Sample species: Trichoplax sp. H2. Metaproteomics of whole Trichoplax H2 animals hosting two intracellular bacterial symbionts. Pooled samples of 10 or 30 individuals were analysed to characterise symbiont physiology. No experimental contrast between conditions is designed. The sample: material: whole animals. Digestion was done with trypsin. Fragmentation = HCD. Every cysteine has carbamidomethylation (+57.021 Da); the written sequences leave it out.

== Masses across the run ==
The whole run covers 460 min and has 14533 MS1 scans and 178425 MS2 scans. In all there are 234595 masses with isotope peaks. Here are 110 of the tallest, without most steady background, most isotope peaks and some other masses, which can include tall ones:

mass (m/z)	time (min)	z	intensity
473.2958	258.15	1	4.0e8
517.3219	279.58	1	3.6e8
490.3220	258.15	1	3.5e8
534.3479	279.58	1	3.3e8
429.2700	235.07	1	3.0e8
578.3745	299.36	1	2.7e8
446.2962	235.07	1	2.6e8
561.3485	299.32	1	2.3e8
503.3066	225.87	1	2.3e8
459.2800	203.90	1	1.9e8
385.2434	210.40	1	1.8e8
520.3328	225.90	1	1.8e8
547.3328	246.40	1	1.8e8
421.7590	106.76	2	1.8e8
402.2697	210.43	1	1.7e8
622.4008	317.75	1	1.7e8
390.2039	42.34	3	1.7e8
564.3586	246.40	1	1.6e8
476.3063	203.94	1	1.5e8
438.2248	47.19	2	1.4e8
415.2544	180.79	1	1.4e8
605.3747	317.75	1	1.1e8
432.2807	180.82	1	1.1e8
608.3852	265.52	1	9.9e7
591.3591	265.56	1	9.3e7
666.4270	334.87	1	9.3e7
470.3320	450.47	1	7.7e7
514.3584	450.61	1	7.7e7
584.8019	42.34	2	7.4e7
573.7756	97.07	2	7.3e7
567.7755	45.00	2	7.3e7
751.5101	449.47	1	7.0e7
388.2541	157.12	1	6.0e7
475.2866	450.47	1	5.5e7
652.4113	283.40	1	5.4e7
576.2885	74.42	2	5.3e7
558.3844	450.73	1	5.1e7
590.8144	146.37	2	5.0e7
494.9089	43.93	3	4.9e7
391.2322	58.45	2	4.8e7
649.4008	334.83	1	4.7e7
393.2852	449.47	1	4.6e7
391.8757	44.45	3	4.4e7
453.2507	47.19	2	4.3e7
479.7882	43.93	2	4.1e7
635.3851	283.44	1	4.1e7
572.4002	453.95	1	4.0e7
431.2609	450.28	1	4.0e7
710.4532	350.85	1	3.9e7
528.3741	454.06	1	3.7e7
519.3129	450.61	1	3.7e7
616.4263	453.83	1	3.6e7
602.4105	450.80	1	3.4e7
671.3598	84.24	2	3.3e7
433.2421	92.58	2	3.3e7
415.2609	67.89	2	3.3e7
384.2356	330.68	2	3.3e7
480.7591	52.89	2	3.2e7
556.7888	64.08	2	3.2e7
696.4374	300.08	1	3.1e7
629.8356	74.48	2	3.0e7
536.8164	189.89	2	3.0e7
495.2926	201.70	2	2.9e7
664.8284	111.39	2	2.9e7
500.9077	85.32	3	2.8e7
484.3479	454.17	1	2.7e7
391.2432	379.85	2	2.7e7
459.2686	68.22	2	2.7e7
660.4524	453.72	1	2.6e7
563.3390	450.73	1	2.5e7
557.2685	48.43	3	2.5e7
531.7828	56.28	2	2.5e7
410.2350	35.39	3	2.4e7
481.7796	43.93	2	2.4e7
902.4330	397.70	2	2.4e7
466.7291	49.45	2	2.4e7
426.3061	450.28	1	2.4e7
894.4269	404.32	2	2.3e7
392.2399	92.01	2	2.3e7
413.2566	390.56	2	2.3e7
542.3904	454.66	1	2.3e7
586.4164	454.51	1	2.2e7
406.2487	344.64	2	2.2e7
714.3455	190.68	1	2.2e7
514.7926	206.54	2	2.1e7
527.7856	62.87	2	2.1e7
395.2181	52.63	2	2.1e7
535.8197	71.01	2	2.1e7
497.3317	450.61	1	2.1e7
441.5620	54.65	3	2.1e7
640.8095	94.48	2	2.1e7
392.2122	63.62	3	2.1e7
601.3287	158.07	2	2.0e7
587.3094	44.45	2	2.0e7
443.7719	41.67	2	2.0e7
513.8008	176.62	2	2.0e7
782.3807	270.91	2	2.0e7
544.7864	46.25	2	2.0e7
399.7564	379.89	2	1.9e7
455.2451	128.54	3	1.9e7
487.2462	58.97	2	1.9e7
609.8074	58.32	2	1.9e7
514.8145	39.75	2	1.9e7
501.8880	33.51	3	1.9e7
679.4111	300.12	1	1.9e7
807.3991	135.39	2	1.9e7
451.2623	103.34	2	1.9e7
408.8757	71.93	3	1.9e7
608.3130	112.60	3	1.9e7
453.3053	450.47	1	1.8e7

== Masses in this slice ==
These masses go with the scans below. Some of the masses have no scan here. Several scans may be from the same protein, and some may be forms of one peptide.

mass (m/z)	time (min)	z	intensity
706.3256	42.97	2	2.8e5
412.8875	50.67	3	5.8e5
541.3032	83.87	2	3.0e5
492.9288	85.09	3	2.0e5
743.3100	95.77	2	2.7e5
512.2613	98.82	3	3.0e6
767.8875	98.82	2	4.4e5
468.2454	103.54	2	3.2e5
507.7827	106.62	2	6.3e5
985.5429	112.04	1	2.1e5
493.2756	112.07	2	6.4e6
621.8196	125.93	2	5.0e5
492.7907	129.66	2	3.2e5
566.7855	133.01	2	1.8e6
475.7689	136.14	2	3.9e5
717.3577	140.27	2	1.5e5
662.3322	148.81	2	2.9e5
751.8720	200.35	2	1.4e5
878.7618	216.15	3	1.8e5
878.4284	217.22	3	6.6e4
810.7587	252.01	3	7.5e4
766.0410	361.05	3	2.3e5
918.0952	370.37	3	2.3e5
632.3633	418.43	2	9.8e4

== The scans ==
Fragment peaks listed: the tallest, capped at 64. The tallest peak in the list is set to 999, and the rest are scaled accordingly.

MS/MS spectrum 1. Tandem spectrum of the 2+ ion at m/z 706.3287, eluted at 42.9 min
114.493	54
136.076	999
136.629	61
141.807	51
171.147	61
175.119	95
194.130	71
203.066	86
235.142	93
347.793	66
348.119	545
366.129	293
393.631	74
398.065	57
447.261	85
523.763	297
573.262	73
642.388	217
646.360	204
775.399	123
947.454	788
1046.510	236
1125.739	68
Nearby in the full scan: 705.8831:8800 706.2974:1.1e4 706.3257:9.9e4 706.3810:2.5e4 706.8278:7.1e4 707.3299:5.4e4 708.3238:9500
Annotated peaks: none made
Sequences that fit: none found

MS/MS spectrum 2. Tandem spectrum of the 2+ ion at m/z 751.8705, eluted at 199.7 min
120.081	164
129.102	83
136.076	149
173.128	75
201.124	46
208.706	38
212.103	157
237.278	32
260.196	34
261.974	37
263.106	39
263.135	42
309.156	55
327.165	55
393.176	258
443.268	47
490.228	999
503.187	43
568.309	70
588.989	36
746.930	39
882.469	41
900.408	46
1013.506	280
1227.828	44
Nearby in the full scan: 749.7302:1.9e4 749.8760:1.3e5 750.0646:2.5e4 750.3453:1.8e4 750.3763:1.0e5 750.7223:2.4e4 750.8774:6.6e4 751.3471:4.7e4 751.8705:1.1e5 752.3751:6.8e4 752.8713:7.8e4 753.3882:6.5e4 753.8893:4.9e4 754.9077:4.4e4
Annotated peaks: 393.176 (y3 +PNY), 490.228 (y4 +P), 1013.506 (b9), 212.103 (int(PN)), 309.156 (int(PPN)), 568.309 (int(PPPYI)), 136.076 (immonium Y)
Sequences that fit:
1. KADMPPPYIPPNY (tentative, 60%)

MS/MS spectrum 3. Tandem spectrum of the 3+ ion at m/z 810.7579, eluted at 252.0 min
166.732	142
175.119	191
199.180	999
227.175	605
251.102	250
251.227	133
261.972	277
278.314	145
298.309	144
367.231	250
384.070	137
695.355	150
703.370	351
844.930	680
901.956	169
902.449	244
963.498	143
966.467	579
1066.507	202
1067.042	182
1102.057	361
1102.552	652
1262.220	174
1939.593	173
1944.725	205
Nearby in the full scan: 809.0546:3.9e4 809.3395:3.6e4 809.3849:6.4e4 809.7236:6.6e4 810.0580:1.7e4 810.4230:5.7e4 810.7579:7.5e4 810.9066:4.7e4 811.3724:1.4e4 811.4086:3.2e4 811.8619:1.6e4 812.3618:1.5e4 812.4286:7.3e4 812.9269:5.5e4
Annotated peaks: none made
Sequences that fit: none found

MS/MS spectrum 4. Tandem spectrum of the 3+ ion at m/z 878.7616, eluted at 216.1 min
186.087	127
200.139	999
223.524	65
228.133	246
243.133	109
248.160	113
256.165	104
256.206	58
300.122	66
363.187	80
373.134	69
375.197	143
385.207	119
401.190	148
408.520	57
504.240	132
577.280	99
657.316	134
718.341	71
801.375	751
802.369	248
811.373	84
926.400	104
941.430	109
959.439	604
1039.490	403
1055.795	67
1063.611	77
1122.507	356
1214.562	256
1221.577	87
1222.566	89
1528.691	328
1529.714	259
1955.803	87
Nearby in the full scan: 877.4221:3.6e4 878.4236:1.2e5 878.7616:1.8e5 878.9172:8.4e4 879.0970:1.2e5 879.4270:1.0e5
Annotated peaks: 375.197 (y5), 504.240 (y6 +E), 401.190 (y9^2 +PAE), 959.439 (y11 +GT), 1122.507 (y12 +Y), 1221.577 (y13 +V), 256.165 (b3 +AAI), 385.207 (b4 +E), 801.375 (b8), 1214.562 (b12), 941.430 (y11-H2O), 186.087 (int(GQ)), 200.139 (int(QV-CO)), 228.133 (int(QV)), 243.133 (int(IE)), 373.134 (int(EEGG))
Sequences that fit:
1. AAIESSQNDLGQVVVYGTPAEEGGGGK selected as M+1 (good, 90%)

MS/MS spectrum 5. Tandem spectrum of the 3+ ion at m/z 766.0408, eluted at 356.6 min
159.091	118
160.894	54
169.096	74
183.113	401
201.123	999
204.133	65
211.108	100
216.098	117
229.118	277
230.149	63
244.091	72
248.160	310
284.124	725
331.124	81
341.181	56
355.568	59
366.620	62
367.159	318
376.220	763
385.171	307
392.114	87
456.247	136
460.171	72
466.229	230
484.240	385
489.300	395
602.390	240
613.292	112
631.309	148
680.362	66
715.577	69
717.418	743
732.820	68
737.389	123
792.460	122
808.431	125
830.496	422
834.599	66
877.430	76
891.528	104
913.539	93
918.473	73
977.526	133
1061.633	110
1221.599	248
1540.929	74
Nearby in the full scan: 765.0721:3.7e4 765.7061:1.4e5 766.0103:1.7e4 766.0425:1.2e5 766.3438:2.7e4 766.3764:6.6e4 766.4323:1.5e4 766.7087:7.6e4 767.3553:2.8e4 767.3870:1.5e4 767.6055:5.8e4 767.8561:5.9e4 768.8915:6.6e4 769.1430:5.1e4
Annotated peaks: none made
Sequences that fit: no confident match

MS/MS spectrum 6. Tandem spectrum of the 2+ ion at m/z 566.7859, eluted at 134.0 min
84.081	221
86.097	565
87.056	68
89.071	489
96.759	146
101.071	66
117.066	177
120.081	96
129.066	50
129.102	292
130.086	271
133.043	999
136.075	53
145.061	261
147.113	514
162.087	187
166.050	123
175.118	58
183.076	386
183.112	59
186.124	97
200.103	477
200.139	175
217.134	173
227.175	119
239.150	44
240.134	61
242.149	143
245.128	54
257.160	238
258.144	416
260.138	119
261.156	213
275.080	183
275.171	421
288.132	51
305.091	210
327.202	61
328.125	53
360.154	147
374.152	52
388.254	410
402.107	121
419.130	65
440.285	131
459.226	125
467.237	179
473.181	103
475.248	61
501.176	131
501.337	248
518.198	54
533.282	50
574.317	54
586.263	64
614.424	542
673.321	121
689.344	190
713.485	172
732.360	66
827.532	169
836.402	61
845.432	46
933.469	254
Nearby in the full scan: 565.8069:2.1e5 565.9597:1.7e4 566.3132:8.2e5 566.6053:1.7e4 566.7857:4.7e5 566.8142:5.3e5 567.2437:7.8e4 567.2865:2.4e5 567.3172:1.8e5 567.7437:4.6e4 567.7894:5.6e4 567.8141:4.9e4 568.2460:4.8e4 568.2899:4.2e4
Annotated peaks: 147.113 (y1 +K), 261.156 (y2 +N), 475.248 (y4 +VD), 574.317 (y5 +V), 689.344 (y6 +D), 836.402 (y7 +F), 933.469 (y8 +P), 467.237 (y8^2), 200.103 (b2 +AQ), 129.102 (y1-H2O), 130.086 (y1-NH3), 183.076 (b2-NH3), 360.154 (int(PFD)), 459.226 (int(PFDV)), 673.321 (int(PFDVVD)), 84.081 (immonium K-NH3), 87.056 (immonium N), 101.071 (immonium Q), 120.081 (immonium F)
Sequences that fit:
1. AQPFDVVDNK (firm, 99%)

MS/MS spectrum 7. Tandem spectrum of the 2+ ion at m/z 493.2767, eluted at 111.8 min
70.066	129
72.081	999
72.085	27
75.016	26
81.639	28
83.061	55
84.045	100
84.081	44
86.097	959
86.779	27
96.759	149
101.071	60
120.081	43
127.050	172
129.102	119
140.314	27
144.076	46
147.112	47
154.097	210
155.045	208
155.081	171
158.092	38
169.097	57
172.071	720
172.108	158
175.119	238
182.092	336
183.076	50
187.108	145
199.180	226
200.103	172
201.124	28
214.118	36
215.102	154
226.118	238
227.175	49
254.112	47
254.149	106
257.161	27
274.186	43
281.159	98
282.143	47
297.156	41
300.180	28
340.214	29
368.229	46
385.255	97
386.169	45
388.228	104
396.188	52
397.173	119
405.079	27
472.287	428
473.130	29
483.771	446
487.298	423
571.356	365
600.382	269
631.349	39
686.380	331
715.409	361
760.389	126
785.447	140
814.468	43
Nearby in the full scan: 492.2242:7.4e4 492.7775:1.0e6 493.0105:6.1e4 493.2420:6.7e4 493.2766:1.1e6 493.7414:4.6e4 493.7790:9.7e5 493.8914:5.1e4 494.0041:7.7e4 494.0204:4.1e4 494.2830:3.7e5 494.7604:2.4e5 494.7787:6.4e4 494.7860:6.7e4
Annotated peaks: 175.119 (y1 +R), 274.186 (y2 +V), 388.228 (y3 +N), 487.298 (y4 +V), 600.382 (y5 +I), 715.409 (y6 +D), 814.468 (y7 +V), 172.071 (b2 +GN), 386.169 (b4 +VD), 158.092 (y1-NH3), 257.161 (y2-NH3), 155.045 (b2-NH3), 254.112 (b3-NH3), 144.076 (a2), 187.108 (int(VD-CO)), 214.118 (int(NV)), 215.102 (int(VD)), 72.081 (immonium V), 86.097 (immonium L/I)
Sequences that fit:
1. GNVDIVNVR (firm, 98%)

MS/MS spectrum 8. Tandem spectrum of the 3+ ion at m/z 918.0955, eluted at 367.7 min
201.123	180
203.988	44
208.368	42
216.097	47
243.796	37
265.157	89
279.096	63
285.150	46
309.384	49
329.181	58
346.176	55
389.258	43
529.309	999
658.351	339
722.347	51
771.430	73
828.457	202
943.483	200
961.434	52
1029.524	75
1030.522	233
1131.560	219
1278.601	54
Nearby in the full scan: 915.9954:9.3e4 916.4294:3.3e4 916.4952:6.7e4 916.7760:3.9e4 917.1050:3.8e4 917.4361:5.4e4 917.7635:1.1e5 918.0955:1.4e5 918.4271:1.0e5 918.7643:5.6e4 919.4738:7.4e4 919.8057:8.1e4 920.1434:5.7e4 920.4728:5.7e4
Annotated peaks: none made
Sequences that fit: none found

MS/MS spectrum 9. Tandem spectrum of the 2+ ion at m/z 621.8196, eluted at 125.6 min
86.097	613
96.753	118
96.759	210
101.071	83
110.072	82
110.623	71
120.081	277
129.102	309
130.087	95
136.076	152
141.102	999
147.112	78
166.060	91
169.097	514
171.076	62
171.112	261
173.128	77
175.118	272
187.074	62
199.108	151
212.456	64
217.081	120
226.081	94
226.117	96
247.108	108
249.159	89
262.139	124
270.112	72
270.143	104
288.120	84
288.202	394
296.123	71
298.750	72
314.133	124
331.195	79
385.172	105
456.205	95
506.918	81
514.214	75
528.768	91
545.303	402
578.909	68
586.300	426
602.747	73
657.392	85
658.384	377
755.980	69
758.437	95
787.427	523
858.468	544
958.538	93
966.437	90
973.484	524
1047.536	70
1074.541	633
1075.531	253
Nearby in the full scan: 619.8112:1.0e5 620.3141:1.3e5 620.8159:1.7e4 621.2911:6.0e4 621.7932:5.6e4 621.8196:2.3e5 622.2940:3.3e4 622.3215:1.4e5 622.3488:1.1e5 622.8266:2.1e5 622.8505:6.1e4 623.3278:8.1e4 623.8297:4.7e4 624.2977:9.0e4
Annotated peaks: 175.118 (y1 +R), 288.202 (y2 +L), 545.303 (y4 +QE), 658.384 (y5 +I), 787.427 (y6 +E), 858.468 (y7 +A), 973.484 (y8 +D), 1074.541 (y9 +T), 586.300 (y10^2 +P), 169.097 (b2 +AP), 270.143 (b3 +T), 385.172 (b4 +D), 456.205 (b5 +A), 528.768 (y9-H2O^2), 141.102 (a2), 171.112 (int(PT-CO)), 199.108 (int(PT)), 217.081 (int(TD)), 288.120 (int(TDA)), 296.123 (int(PTD-H2O)), 314.133 (int(PTD)), 514.214 (int(PTDAE)), 86.097 (immonium L/I), 101.071 (immonium Q)
Sequences that fit:
1. APTDAEIQELR (firm, 99%)

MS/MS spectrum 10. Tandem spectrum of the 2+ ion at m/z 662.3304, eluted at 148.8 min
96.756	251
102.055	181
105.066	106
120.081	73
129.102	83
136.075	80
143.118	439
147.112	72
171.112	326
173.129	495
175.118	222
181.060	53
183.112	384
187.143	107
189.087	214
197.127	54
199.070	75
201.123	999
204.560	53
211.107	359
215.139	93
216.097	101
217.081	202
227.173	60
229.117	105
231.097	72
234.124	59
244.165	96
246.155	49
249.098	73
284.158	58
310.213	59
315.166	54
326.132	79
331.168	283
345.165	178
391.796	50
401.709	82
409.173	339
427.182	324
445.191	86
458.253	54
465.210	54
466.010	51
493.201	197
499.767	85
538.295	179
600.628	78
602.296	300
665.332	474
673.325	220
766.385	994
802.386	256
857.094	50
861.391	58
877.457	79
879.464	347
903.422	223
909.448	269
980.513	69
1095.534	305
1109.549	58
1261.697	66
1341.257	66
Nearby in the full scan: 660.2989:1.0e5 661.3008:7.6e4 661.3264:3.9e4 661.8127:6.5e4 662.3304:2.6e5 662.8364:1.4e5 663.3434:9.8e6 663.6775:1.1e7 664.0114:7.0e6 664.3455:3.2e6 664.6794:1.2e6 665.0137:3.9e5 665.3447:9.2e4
Annotated peaks: 175.118 (y1 +R), 246.155 (y2 +A), 665.332 (y6), 766.385 (y7 +T), 879.464 (y8 +L), 980.513 (y9 +T), 1095.534 (y10 +D), 229.117 (b2 +EV), 445.191 (b4 +DT), 211.107 (b2-H2O), 326.132 (b3-H2O), 427.182 (b4-H2O), 102.055 (a1), 201.123 (a2), 187.143 (int(TL-CO)), 189.087 (int(DT-CO)), 197.127 (int(TL-H2O)), 199.070 (int(DT-H2O)), 215.139 (int(TL)), 216.097 (int(TN)), 217.081 (int(DT)), 120.081 (immonium F)
Sequences that fit:
1. EVDTLTGTNFAR (firm, 99%)

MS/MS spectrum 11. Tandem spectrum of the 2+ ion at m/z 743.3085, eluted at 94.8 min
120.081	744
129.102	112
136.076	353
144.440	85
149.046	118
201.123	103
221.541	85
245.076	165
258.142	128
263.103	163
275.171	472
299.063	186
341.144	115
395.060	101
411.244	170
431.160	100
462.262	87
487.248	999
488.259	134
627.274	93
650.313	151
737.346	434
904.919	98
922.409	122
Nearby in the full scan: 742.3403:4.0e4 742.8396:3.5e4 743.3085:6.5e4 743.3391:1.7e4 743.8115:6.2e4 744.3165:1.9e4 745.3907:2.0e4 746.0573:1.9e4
Annotated peaks: 275.171 (y2 +QK), 487.248 (y4 +PD), 650.313 (y5 +Y), 737.346 (y6 +S), 129.102 (y1-H2O), 258.142 (y2-NH3), 245.076 (int(DE)), 263.103 (int(DF)), 341.144 (int(PDQ)), 120.081 (immonium F), 136.076 (immonium Y)
Sequences that fit:
1. GDFDENASYPDQK (good, 90%)

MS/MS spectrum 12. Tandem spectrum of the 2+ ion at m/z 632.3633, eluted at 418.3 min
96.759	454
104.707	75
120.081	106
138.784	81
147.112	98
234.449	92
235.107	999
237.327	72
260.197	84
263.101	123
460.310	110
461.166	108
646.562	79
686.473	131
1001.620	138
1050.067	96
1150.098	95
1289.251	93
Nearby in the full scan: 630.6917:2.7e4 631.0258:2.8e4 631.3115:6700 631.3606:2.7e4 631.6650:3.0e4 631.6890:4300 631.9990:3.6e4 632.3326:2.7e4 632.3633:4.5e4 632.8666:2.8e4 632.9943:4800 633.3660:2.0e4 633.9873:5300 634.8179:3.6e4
Annotated peaks: 147.112 (y1 +K), 260.197 (y2 +L), 460.310 (y4 +SI), 686.473 (y6 +IL), 1001.620 (y9 +ESV), 263.101 (b2 +DF), 461.166 (b4-H2O), 235.107 (a2), 120.081 (immonium F)
Sequences that fit:
1. DFESVILSILK (firm, 99%)

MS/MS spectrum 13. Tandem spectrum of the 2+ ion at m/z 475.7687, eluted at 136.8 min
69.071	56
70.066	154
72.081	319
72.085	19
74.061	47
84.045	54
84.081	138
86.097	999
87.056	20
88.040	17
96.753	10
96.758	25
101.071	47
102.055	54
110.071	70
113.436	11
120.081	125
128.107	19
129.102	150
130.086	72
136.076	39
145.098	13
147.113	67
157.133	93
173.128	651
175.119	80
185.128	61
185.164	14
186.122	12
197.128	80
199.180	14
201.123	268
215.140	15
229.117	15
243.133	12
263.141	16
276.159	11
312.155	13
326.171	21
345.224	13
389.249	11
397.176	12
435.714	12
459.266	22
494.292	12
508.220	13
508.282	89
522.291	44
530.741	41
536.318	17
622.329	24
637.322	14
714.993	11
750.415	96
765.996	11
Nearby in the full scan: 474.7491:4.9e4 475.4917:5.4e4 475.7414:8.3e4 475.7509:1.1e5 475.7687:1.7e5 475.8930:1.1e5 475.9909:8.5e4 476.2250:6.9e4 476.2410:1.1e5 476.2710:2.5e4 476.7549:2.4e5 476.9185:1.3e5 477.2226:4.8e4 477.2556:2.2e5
Annotated peaks: 175.119 (y1 +R), 345.224 (y3 +GI), 508.282 (y4 +Y), 750.415 (y6 +LE), 201.123 (b2 +TV), 74.061 (a1), 173.128 (a2), 215.140 (int(LE-CO)), 243.133 (int(LE)), 72.081 (immonium V), 84.045 (immonium E-H2O), 86.097 (immonium L/I), 102.055 (immonium E), 136.076 (immonium Y)
Sequences that fit:
1. TVLEYGIR (firm, 98%)

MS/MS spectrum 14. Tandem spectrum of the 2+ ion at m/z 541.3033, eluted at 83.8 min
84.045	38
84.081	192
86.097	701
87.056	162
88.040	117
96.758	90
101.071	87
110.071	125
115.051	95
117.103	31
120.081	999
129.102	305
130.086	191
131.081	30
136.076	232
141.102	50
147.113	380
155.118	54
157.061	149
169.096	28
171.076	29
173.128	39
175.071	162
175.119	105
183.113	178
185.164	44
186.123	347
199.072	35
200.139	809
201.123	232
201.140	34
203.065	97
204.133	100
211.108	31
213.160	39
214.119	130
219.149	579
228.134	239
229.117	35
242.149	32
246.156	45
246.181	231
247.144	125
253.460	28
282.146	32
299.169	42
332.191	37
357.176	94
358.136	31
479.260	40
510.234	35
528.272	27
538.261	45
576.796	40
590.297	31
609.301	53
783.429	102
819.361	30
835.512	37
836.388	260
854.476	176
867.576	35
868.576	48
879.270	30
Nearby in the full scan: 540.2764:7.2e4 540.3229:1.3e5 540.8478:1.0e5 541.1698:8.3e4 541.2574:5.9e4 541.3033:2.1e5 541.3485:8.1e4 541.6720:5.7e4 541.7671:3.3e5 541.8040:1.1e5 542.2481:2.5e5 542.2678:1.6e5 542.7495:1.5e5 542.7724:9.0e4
Annotated peaks: 147.113 (y1 +K), 246.181 (y2 +V), 783.429 (y7), 854.476 (y8 +A), 228.134 (b2 +NL), 299.169 (b3 +A), 129.102 (y1-H2O), 130.086 (y1-NH3), 211.108 (b2-NH3), 282.146 (b3-NH3), 87.056 (a1), 200.139 (a2), 84.081 (immonium K-NH3), 86.097 (immonium L/I), 88.040 (immonium D), 110.071 (immonium H), 201.140 (a2 iso1)
Sequences that fit:
1. NLASDVHVVK (good, 90%)

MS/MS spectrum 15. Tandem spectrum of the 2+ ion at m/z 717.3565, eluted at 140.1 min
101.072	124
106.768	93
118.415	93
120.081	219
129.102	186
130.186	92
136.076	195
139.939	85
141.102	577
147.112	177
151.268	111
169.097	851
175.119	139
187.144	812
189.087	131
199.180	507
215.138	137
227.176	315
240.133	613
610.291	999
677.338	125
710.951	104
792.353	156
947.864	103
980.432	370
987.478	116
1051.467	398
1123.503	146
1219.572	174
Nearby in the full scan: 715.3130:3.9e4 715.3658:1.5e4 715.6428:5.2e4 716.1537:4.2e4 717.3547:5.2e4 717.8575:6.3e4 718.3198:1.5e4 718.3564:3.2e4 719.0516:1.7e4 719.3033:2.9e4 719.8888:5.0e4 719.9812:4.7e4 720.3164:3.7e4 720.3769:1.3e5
Annotated peaks: 175.119 (y1 +R), 677.338 (y6), 792.353 (y7 +D), 980.432 (y9 +ST), 1051.467 (y10 +A), 1219.572 (y12 +PA), 610.291 (y12^2), 215.138 (b2 +TL), 187.144 (a2), 141.102 (int(PA-CO)), 169.097 (int(PA)), 189.087 (int(ST)), 240.133 (int(PAA))
Sequences that fit:
1. TLPAASTDMGNISR (good, 90%)

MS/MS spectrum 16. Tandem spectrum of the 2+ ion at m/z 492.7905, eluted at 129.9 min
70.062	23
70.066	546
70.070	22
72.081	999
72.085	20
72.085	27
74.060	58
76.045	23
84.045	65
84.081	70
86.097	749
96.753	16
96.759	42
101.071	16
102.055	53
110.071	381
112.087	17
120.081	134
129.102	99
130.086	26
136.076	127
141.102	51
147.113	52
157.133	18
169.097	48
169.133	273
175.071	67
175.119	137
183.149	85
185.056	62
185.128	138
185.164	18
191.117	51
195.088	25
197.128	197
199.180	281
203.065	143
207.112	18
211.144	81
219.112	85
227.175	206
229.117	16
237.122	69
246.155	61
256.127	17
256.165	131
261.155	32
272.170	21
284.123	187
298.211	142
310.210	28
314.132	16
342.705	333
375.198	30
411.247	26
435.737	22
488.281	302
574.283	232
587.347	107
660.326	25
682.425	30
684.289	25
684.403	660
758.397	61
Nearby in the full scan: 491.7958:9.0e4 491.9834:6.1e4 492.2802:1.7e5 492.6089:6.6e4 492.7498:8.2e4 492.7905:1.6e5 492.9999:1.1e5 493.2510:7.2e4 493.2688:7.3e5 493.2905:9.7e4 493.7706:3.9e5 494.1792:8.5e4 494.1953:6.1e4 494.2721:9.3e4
Annotated peaks: 147.113 (y1 +K), 261.155 (y2 +N), 574.283 (y5 +PSE), 758.397 (y7 +AI), 227.175 (b2 +LL), 298.211 (b3 +A), 129.102 (y1-H2O), 130.086 (y1-NH3), 199.180 (a2), 314.132 (int(PSE)), 70.066 (immonium P), 84.045 (immonium E-H2O), 84.081 (immonium K-NH3), 86.097 (immonium L/I), 102.055 (immonium E)
Sequences that fit:
1. LLAIPSENK (good, 95%)
Probable co-eluting peptide: DSVPVLAER (2+), giving 175.119 (y1), 203.065 (b2), 375.198 (y3), 488.281 (y4), 587.347 (y5), 684.403 (y6)

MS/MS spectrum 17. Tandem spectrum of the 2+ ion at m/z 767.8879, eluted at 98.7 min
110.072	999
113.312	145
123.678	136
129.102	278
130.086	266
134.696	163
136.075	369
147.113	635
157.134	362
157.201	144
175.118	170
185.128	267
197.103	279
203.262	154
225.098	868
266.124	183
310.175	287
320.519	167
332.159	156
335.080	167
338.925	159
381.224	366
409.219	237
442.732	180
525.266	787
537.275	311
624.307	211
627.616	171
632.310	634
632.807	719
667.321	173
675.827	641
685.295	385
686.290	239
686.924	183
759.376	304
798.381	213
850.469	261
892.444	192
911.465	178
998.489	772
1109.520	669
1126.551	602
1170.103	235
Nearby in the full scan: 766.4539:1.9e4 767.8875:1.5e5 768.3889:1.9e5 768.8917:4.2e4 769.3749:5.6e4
Annotated peaks: 147.113 (y1 +K), 310.175 (y2 +Y), 525.266 (y5 +GTG), 685.295 (y6 +C), 798.381 (y7 +I), 911.465 (y8 +L), 998.489 (y9 +S), 1126.551 (y10 +Q), 632.310 (y11^2 +H), 675.827 (y12^2 +S), 185.128 (b2 +AL), 409.219 (b4 +SH), 537.275 (b5 +Q), 624.307 (b6 +S), 850.469 (b8 +LI), 129.102 (y1-H2O), 130.086 (y1-NH3), 1109.520 (y10-NH3), 667.321 (y12-NH3^2), 157.134 (a2), 381.224 (a4), 759.376 (precursor-NH3^2), 197.103 (int(SH-CO)), 225.098 (int(SH)), 266.124 (int(HQ)), 110.072 (immonium H), 136.075 (immonium Y), 632.807 (y11^2 iso1)
Sequences that fit:
1. ALSHQSLICGTGYK (firm, 99%)

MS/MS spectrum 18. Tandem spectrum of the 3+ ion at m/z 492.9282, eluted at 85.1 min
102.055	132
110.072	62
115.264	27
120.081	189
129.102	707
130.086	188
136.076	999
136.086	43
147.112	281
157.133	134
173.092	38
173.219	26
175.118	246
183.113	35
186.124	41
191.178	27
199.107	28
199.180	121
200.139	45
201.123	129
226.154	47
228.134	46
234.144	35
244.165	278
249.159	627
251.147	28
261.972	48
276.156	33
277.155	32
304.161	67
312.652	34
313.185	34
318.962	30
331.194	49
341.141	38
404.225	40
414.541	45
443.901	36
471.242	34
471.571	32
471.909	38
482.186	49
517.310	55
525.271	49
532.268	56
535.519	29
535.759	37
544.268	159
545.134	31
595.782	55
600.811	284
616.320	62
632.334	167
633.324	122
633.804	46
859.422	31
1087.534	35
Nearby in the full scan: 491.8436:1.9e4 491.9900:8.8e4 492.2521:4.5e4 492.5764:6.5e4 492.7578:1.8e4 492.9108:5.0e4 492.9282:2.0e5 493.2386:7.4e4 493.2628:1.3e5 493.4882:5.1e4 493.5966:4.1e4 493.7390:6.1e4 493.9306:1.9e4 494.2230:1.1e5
Annotated peaks: 147.112 (y1 +K), 244.165 (y2 +P), 331.194 (y3 +S), 616.320 (y6 +DAV), 1087.534 (y10), 544.268 (y10^2), 600.811 (y11^2 +I), 277.155 (b2 +YI), 129.102 (y1-H2O), 130.086 (y1-NH3), 226.154 (y2-H2O), 313.185 (y3-H2O), 535.759 (y10-NH3^2), 249.159 (a2), 200.139 (int(IN-CO)), 228.134 (int(IN)), 136.076 (immonium Y)
Sequences that fit:
1. YIINNDKDAVSPK (firm, 99%)

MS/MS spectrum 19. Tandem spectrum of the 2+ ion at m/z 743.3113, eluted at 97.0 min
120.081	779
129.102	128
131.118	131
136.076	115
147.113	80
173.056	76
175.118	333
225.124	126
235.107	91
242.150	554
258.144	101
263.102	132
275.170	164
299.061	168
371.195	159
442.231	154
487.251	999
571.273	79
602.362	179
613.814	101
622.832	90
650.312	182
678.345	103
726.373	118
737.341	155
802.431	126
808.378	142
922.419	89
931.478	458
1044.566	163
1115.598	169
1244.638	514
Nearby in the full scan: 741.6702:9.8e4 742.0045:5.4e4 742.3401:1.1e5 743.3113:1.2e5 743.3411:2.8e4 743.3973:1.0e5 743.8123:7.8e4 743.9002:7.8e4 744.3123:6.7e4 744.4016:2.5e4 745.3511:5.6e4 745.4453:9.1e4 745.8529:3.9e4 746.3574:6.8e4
The same precursor as scan 11, but 2 min later. Shared peaks include scan 11's y2, y4, y5 and y6.
Annotated peaks: 147.113 (y1 +K), 275.170 (y2 +Q), 487.251 (y4 +PD), 650.312 (y5 +Y), 737.341 (y6 +S), 808.378 (y7 +A), 922.419 (y8 +N), 173.056 (b2 +GD), 129.102 (y1-H2O), 258.144 (y2-NH3), 235.107 (int(DF-CO)), 263.102 (int(DF)), 120.081 (immonium F), 136.076 (immonium Y)
Sequences that fit:
1. GDFDENASYPDQK (firm, 99%)

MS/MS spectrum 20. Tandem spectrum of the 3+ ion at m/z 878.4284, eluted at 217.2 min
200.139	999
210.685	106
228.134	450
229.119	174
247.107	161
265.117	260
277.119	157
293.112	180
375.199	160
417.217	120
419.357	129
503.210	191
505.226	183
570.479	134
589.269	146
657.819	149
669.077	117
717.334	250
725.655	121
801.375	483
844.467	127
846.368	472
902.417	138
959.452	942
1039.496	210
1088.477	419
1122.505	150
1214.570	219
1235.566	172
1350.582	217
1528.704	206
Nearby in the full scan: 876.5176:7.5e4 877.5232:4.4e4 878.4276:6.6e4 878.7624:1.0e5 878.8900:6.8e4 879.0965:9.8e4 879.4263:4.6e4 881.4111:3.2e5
Annotated peaks: 375.199 (y5), 902.417 (y10), 959.452 (y11 +G), 1122.505 (y12 +Y), 801.375 (b8), 1214.570 (b12)
Sequences that fit:
1. AAIESSQNDLGQVVVYGTPAEEGGGGK (tentative, 60%)

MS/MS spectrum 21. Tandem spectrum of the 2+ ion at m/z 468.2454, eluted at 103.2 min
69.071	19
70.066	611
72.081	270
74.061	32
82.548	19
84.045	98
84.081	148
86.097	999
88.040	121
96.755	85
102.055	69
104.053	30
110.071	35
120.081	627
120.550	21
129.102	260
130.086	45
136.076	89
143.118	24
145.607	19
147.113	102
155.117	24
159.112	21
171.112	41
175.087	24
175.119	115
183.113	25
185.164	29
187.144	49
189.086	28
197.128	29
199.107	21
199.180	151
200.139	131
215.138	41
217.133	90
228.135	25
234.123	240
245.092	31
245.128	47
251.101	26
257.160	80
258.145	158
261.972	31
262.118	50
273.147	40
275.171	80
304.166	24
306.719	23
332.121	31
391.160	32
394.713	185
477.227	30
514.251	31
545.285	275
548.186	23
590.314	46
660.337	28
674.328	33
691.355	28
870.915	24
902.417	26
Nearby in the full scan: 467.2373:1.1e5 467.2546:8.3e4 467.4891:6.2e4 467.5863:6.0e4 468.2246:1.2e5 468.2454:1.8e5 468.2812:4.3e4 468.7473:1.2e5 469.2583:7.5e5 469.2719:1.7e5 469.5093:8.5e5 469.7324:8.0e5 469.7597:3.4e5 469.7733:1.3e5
Annotated peaks: 147.113 (y1 +K), 275.171 (y2 +Q), 477.227 (y4 +SD), 590.314 (y5 +L), 691.355 (y6 +T), 394.713 (y7^2 +P), 245.128 (b2 +FP), 129.102 (y1-H2O), 130.086 (y1-NH3), 257.160 (y2-H2O), 258.145 (y2-NH3), 674.328 (y6-NH3), 217.133 (a2), 171.112 (int(PT-CO)), 187.144 (int(TL-CO)), 197.128 (int(TL-H2O)), 199.107 (int(PT)), 215.138 (int(TL)), 514.251 (int(PTLSD)), 70.066 (immonium P), 74.061 (immonium T), 84.045 (immonium Q-NH3), 84.081 (immonium K-NH3), 86.097 (immonium L/I), 88.040 (immonium D), 120.081 (immonium F)
Sequences that fit:
1. FPTLSDQK (firm, 99%)

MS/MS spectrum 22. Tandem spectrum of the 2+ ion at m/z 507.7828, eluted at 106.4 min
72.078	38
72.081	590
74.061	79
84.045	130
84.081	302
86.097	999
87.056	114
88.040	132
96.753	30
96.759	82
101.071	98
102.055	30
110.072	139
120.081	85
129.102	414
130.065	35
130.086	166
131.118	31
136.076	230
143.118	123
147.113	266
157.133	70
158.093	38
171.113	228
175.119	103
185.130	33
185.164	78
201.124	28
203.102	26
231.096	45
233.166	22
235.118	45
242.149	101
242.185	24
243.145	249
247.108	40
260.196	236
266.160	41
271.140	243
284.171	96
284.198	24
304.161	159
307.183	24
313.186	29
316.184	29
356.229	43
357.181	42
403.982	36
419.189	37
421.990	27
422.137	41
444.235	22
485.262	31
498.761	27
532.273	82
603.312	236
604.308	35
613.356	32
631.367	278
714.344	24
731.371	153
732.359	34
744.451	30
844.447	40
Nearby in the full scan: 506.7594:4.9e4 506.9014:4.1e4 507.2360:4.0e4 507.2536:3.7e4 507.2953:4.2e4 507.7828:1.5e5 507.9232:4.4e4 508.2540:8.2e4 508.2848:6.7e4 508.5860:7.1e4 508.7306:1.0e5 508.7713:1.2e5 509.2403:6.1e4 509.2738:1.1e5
Annotated peaks: 175.119 (y1 +R), 304.161 (y2 +E), 419.189 (y3 +D), 532.273 (y4 +I), 603.312 (y5 +A), 731.371 (y6 +Q), 844.447 (y7 +I), 171.113 (b2 +VA), 284.198 (b3 +I), 158.093 (y1-NH3), 714.344 (y6-NH3), 357.181 (y6-H2O^2), 143.118 (a2), 313.186 (int(AIQ)), 72.081 (immonium V), 84.045 (immonium E-H2O), 86.097 (immonium L/I), 88.040 (immonium D), 101.071 (immonium Q), 102.055 (immonium E)
Sequences that fit:
1. VAIQAIDER (firm, 99%)

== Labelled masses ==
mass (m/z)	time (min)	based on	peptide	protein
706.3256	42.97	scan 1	unassigned	-
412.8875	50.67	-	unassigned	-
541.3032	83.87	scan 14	NLASDVHVVK	Vacuolar protein sorting-associated protein 29 (B3S6A4)
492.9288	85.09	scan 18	YIINNDKDAVSPK	Uncharacterized protein (B3S578)
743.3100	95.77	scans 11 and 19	GDFDENASYPDQK	Vacuolar protein sorting-associated protein 29 (B3S6A4)
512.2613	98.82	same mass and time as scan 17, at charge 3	ALSHQSLICGTGYK	Lysosome-associated membrane glycoprotein 1 (B3RJ67)
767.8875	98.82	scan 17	ALSHQSLICGTGYK	Lysosome-associated membrane glycoprotein 1 (B3RJ67)
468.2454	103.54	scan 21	FPTLSDQK	Peptidase M20 domain-containing protein 2 (B3RLE5)
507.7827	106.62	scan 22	VAIQAIDER	Peptidase M20 domain-containing protein 2 (B3RLE5)
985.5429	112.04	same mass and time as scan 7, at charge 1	GNVDIVNVR	Lysosome-associated membrane glycoprotein 1 (B3RJ67)
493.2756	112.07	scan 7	GNVDIVNVR	Lysosome-associated membrane glycoprotein 1 (B3RJ67)
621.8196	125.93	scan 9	APTDAEIQELR	Peptidase M20 domain-containing protein 2 (B3RLE5)
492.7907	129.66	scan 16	LLAIPSENK	Uncharacterized protein (B3S578)
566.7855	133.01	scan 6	AQPFDVVDNK	Lysosome-associated membrane glycoprotein 1 (B3RJ67)
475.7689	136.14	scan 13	TVLEYGIR	Peptidase M20 domain-containing protein 2 (B3RLE5)
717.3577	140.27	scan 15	TLPAASTDMGNISR	Peptidase M20 domain-containing protein 2 (B3RLE5)
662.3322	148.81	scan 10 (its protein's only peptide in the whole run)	EVDTLTGTNFAR	small monomeric GTPase (B3RQZ5) (rests on one peptide)
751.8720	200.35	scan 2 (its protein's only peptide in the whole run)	KADMPPPYIPPNY (uncertain)	Synaptogyrin (B3RPX1), if the peptide is right (rests on one peptide)
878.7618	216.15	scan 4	AAIESSQNDLGQVVVYGTPAEEGGGGK selected as M+1	Peptidase M20 domain-containing protein 2 (B3RLE5)
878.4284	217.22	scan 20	AAIESSQNDLGQVVVYGTPAEEGGGGK (uncertain)	Peptidase M20 domain-containing protein 2 (B3RLE5), if the peptide is right
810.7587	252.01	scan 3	unassigned	-
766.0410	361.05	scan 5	unassigned	-
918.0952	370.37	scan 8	unassigned	-
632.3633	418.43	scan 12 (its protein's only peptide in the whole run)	DFESVILSILK	Longin domain-containing protein (B3S628) (rests on one peptide)

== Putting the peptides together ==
- Scans 4, 9, 13, 15, 21 and 22: 6 peptides of Peptidase M20 domain-containing protein 2 (TRIADDRAFT_19407, B3RLE5, Trichoplax adhaerens). These scans cover residues 9-17, 112-138, 237-255 and 309-330 of its 399 residues. Scan 20 may belong here too.
- Scans 6, 7 and 17: 3 peptides of Lysosome-associated membrane glycoprotein 1 (TRIADDRAFT_51428, B3RJ67, Trichoplax adhaerens). These scans cover residues 187-200 and 208-226 of its 281 residues.
- Scans 11, 14 and 19: 2 peptides of Vacuolar protein sorting-associated protein 29 (TRIADDRAFT_59735, B3S6A4, Trichoplax adhaerens). These scans cover residues 51-73 of its 181 residues.
- Scans 16 and 18: 2 peptides of Uncharacterized protein (TRIADDRAFT_64174, B3S578, Trichoplax adhaerens). These scans cover residues 316-328 and 726-734 of its 917 residues.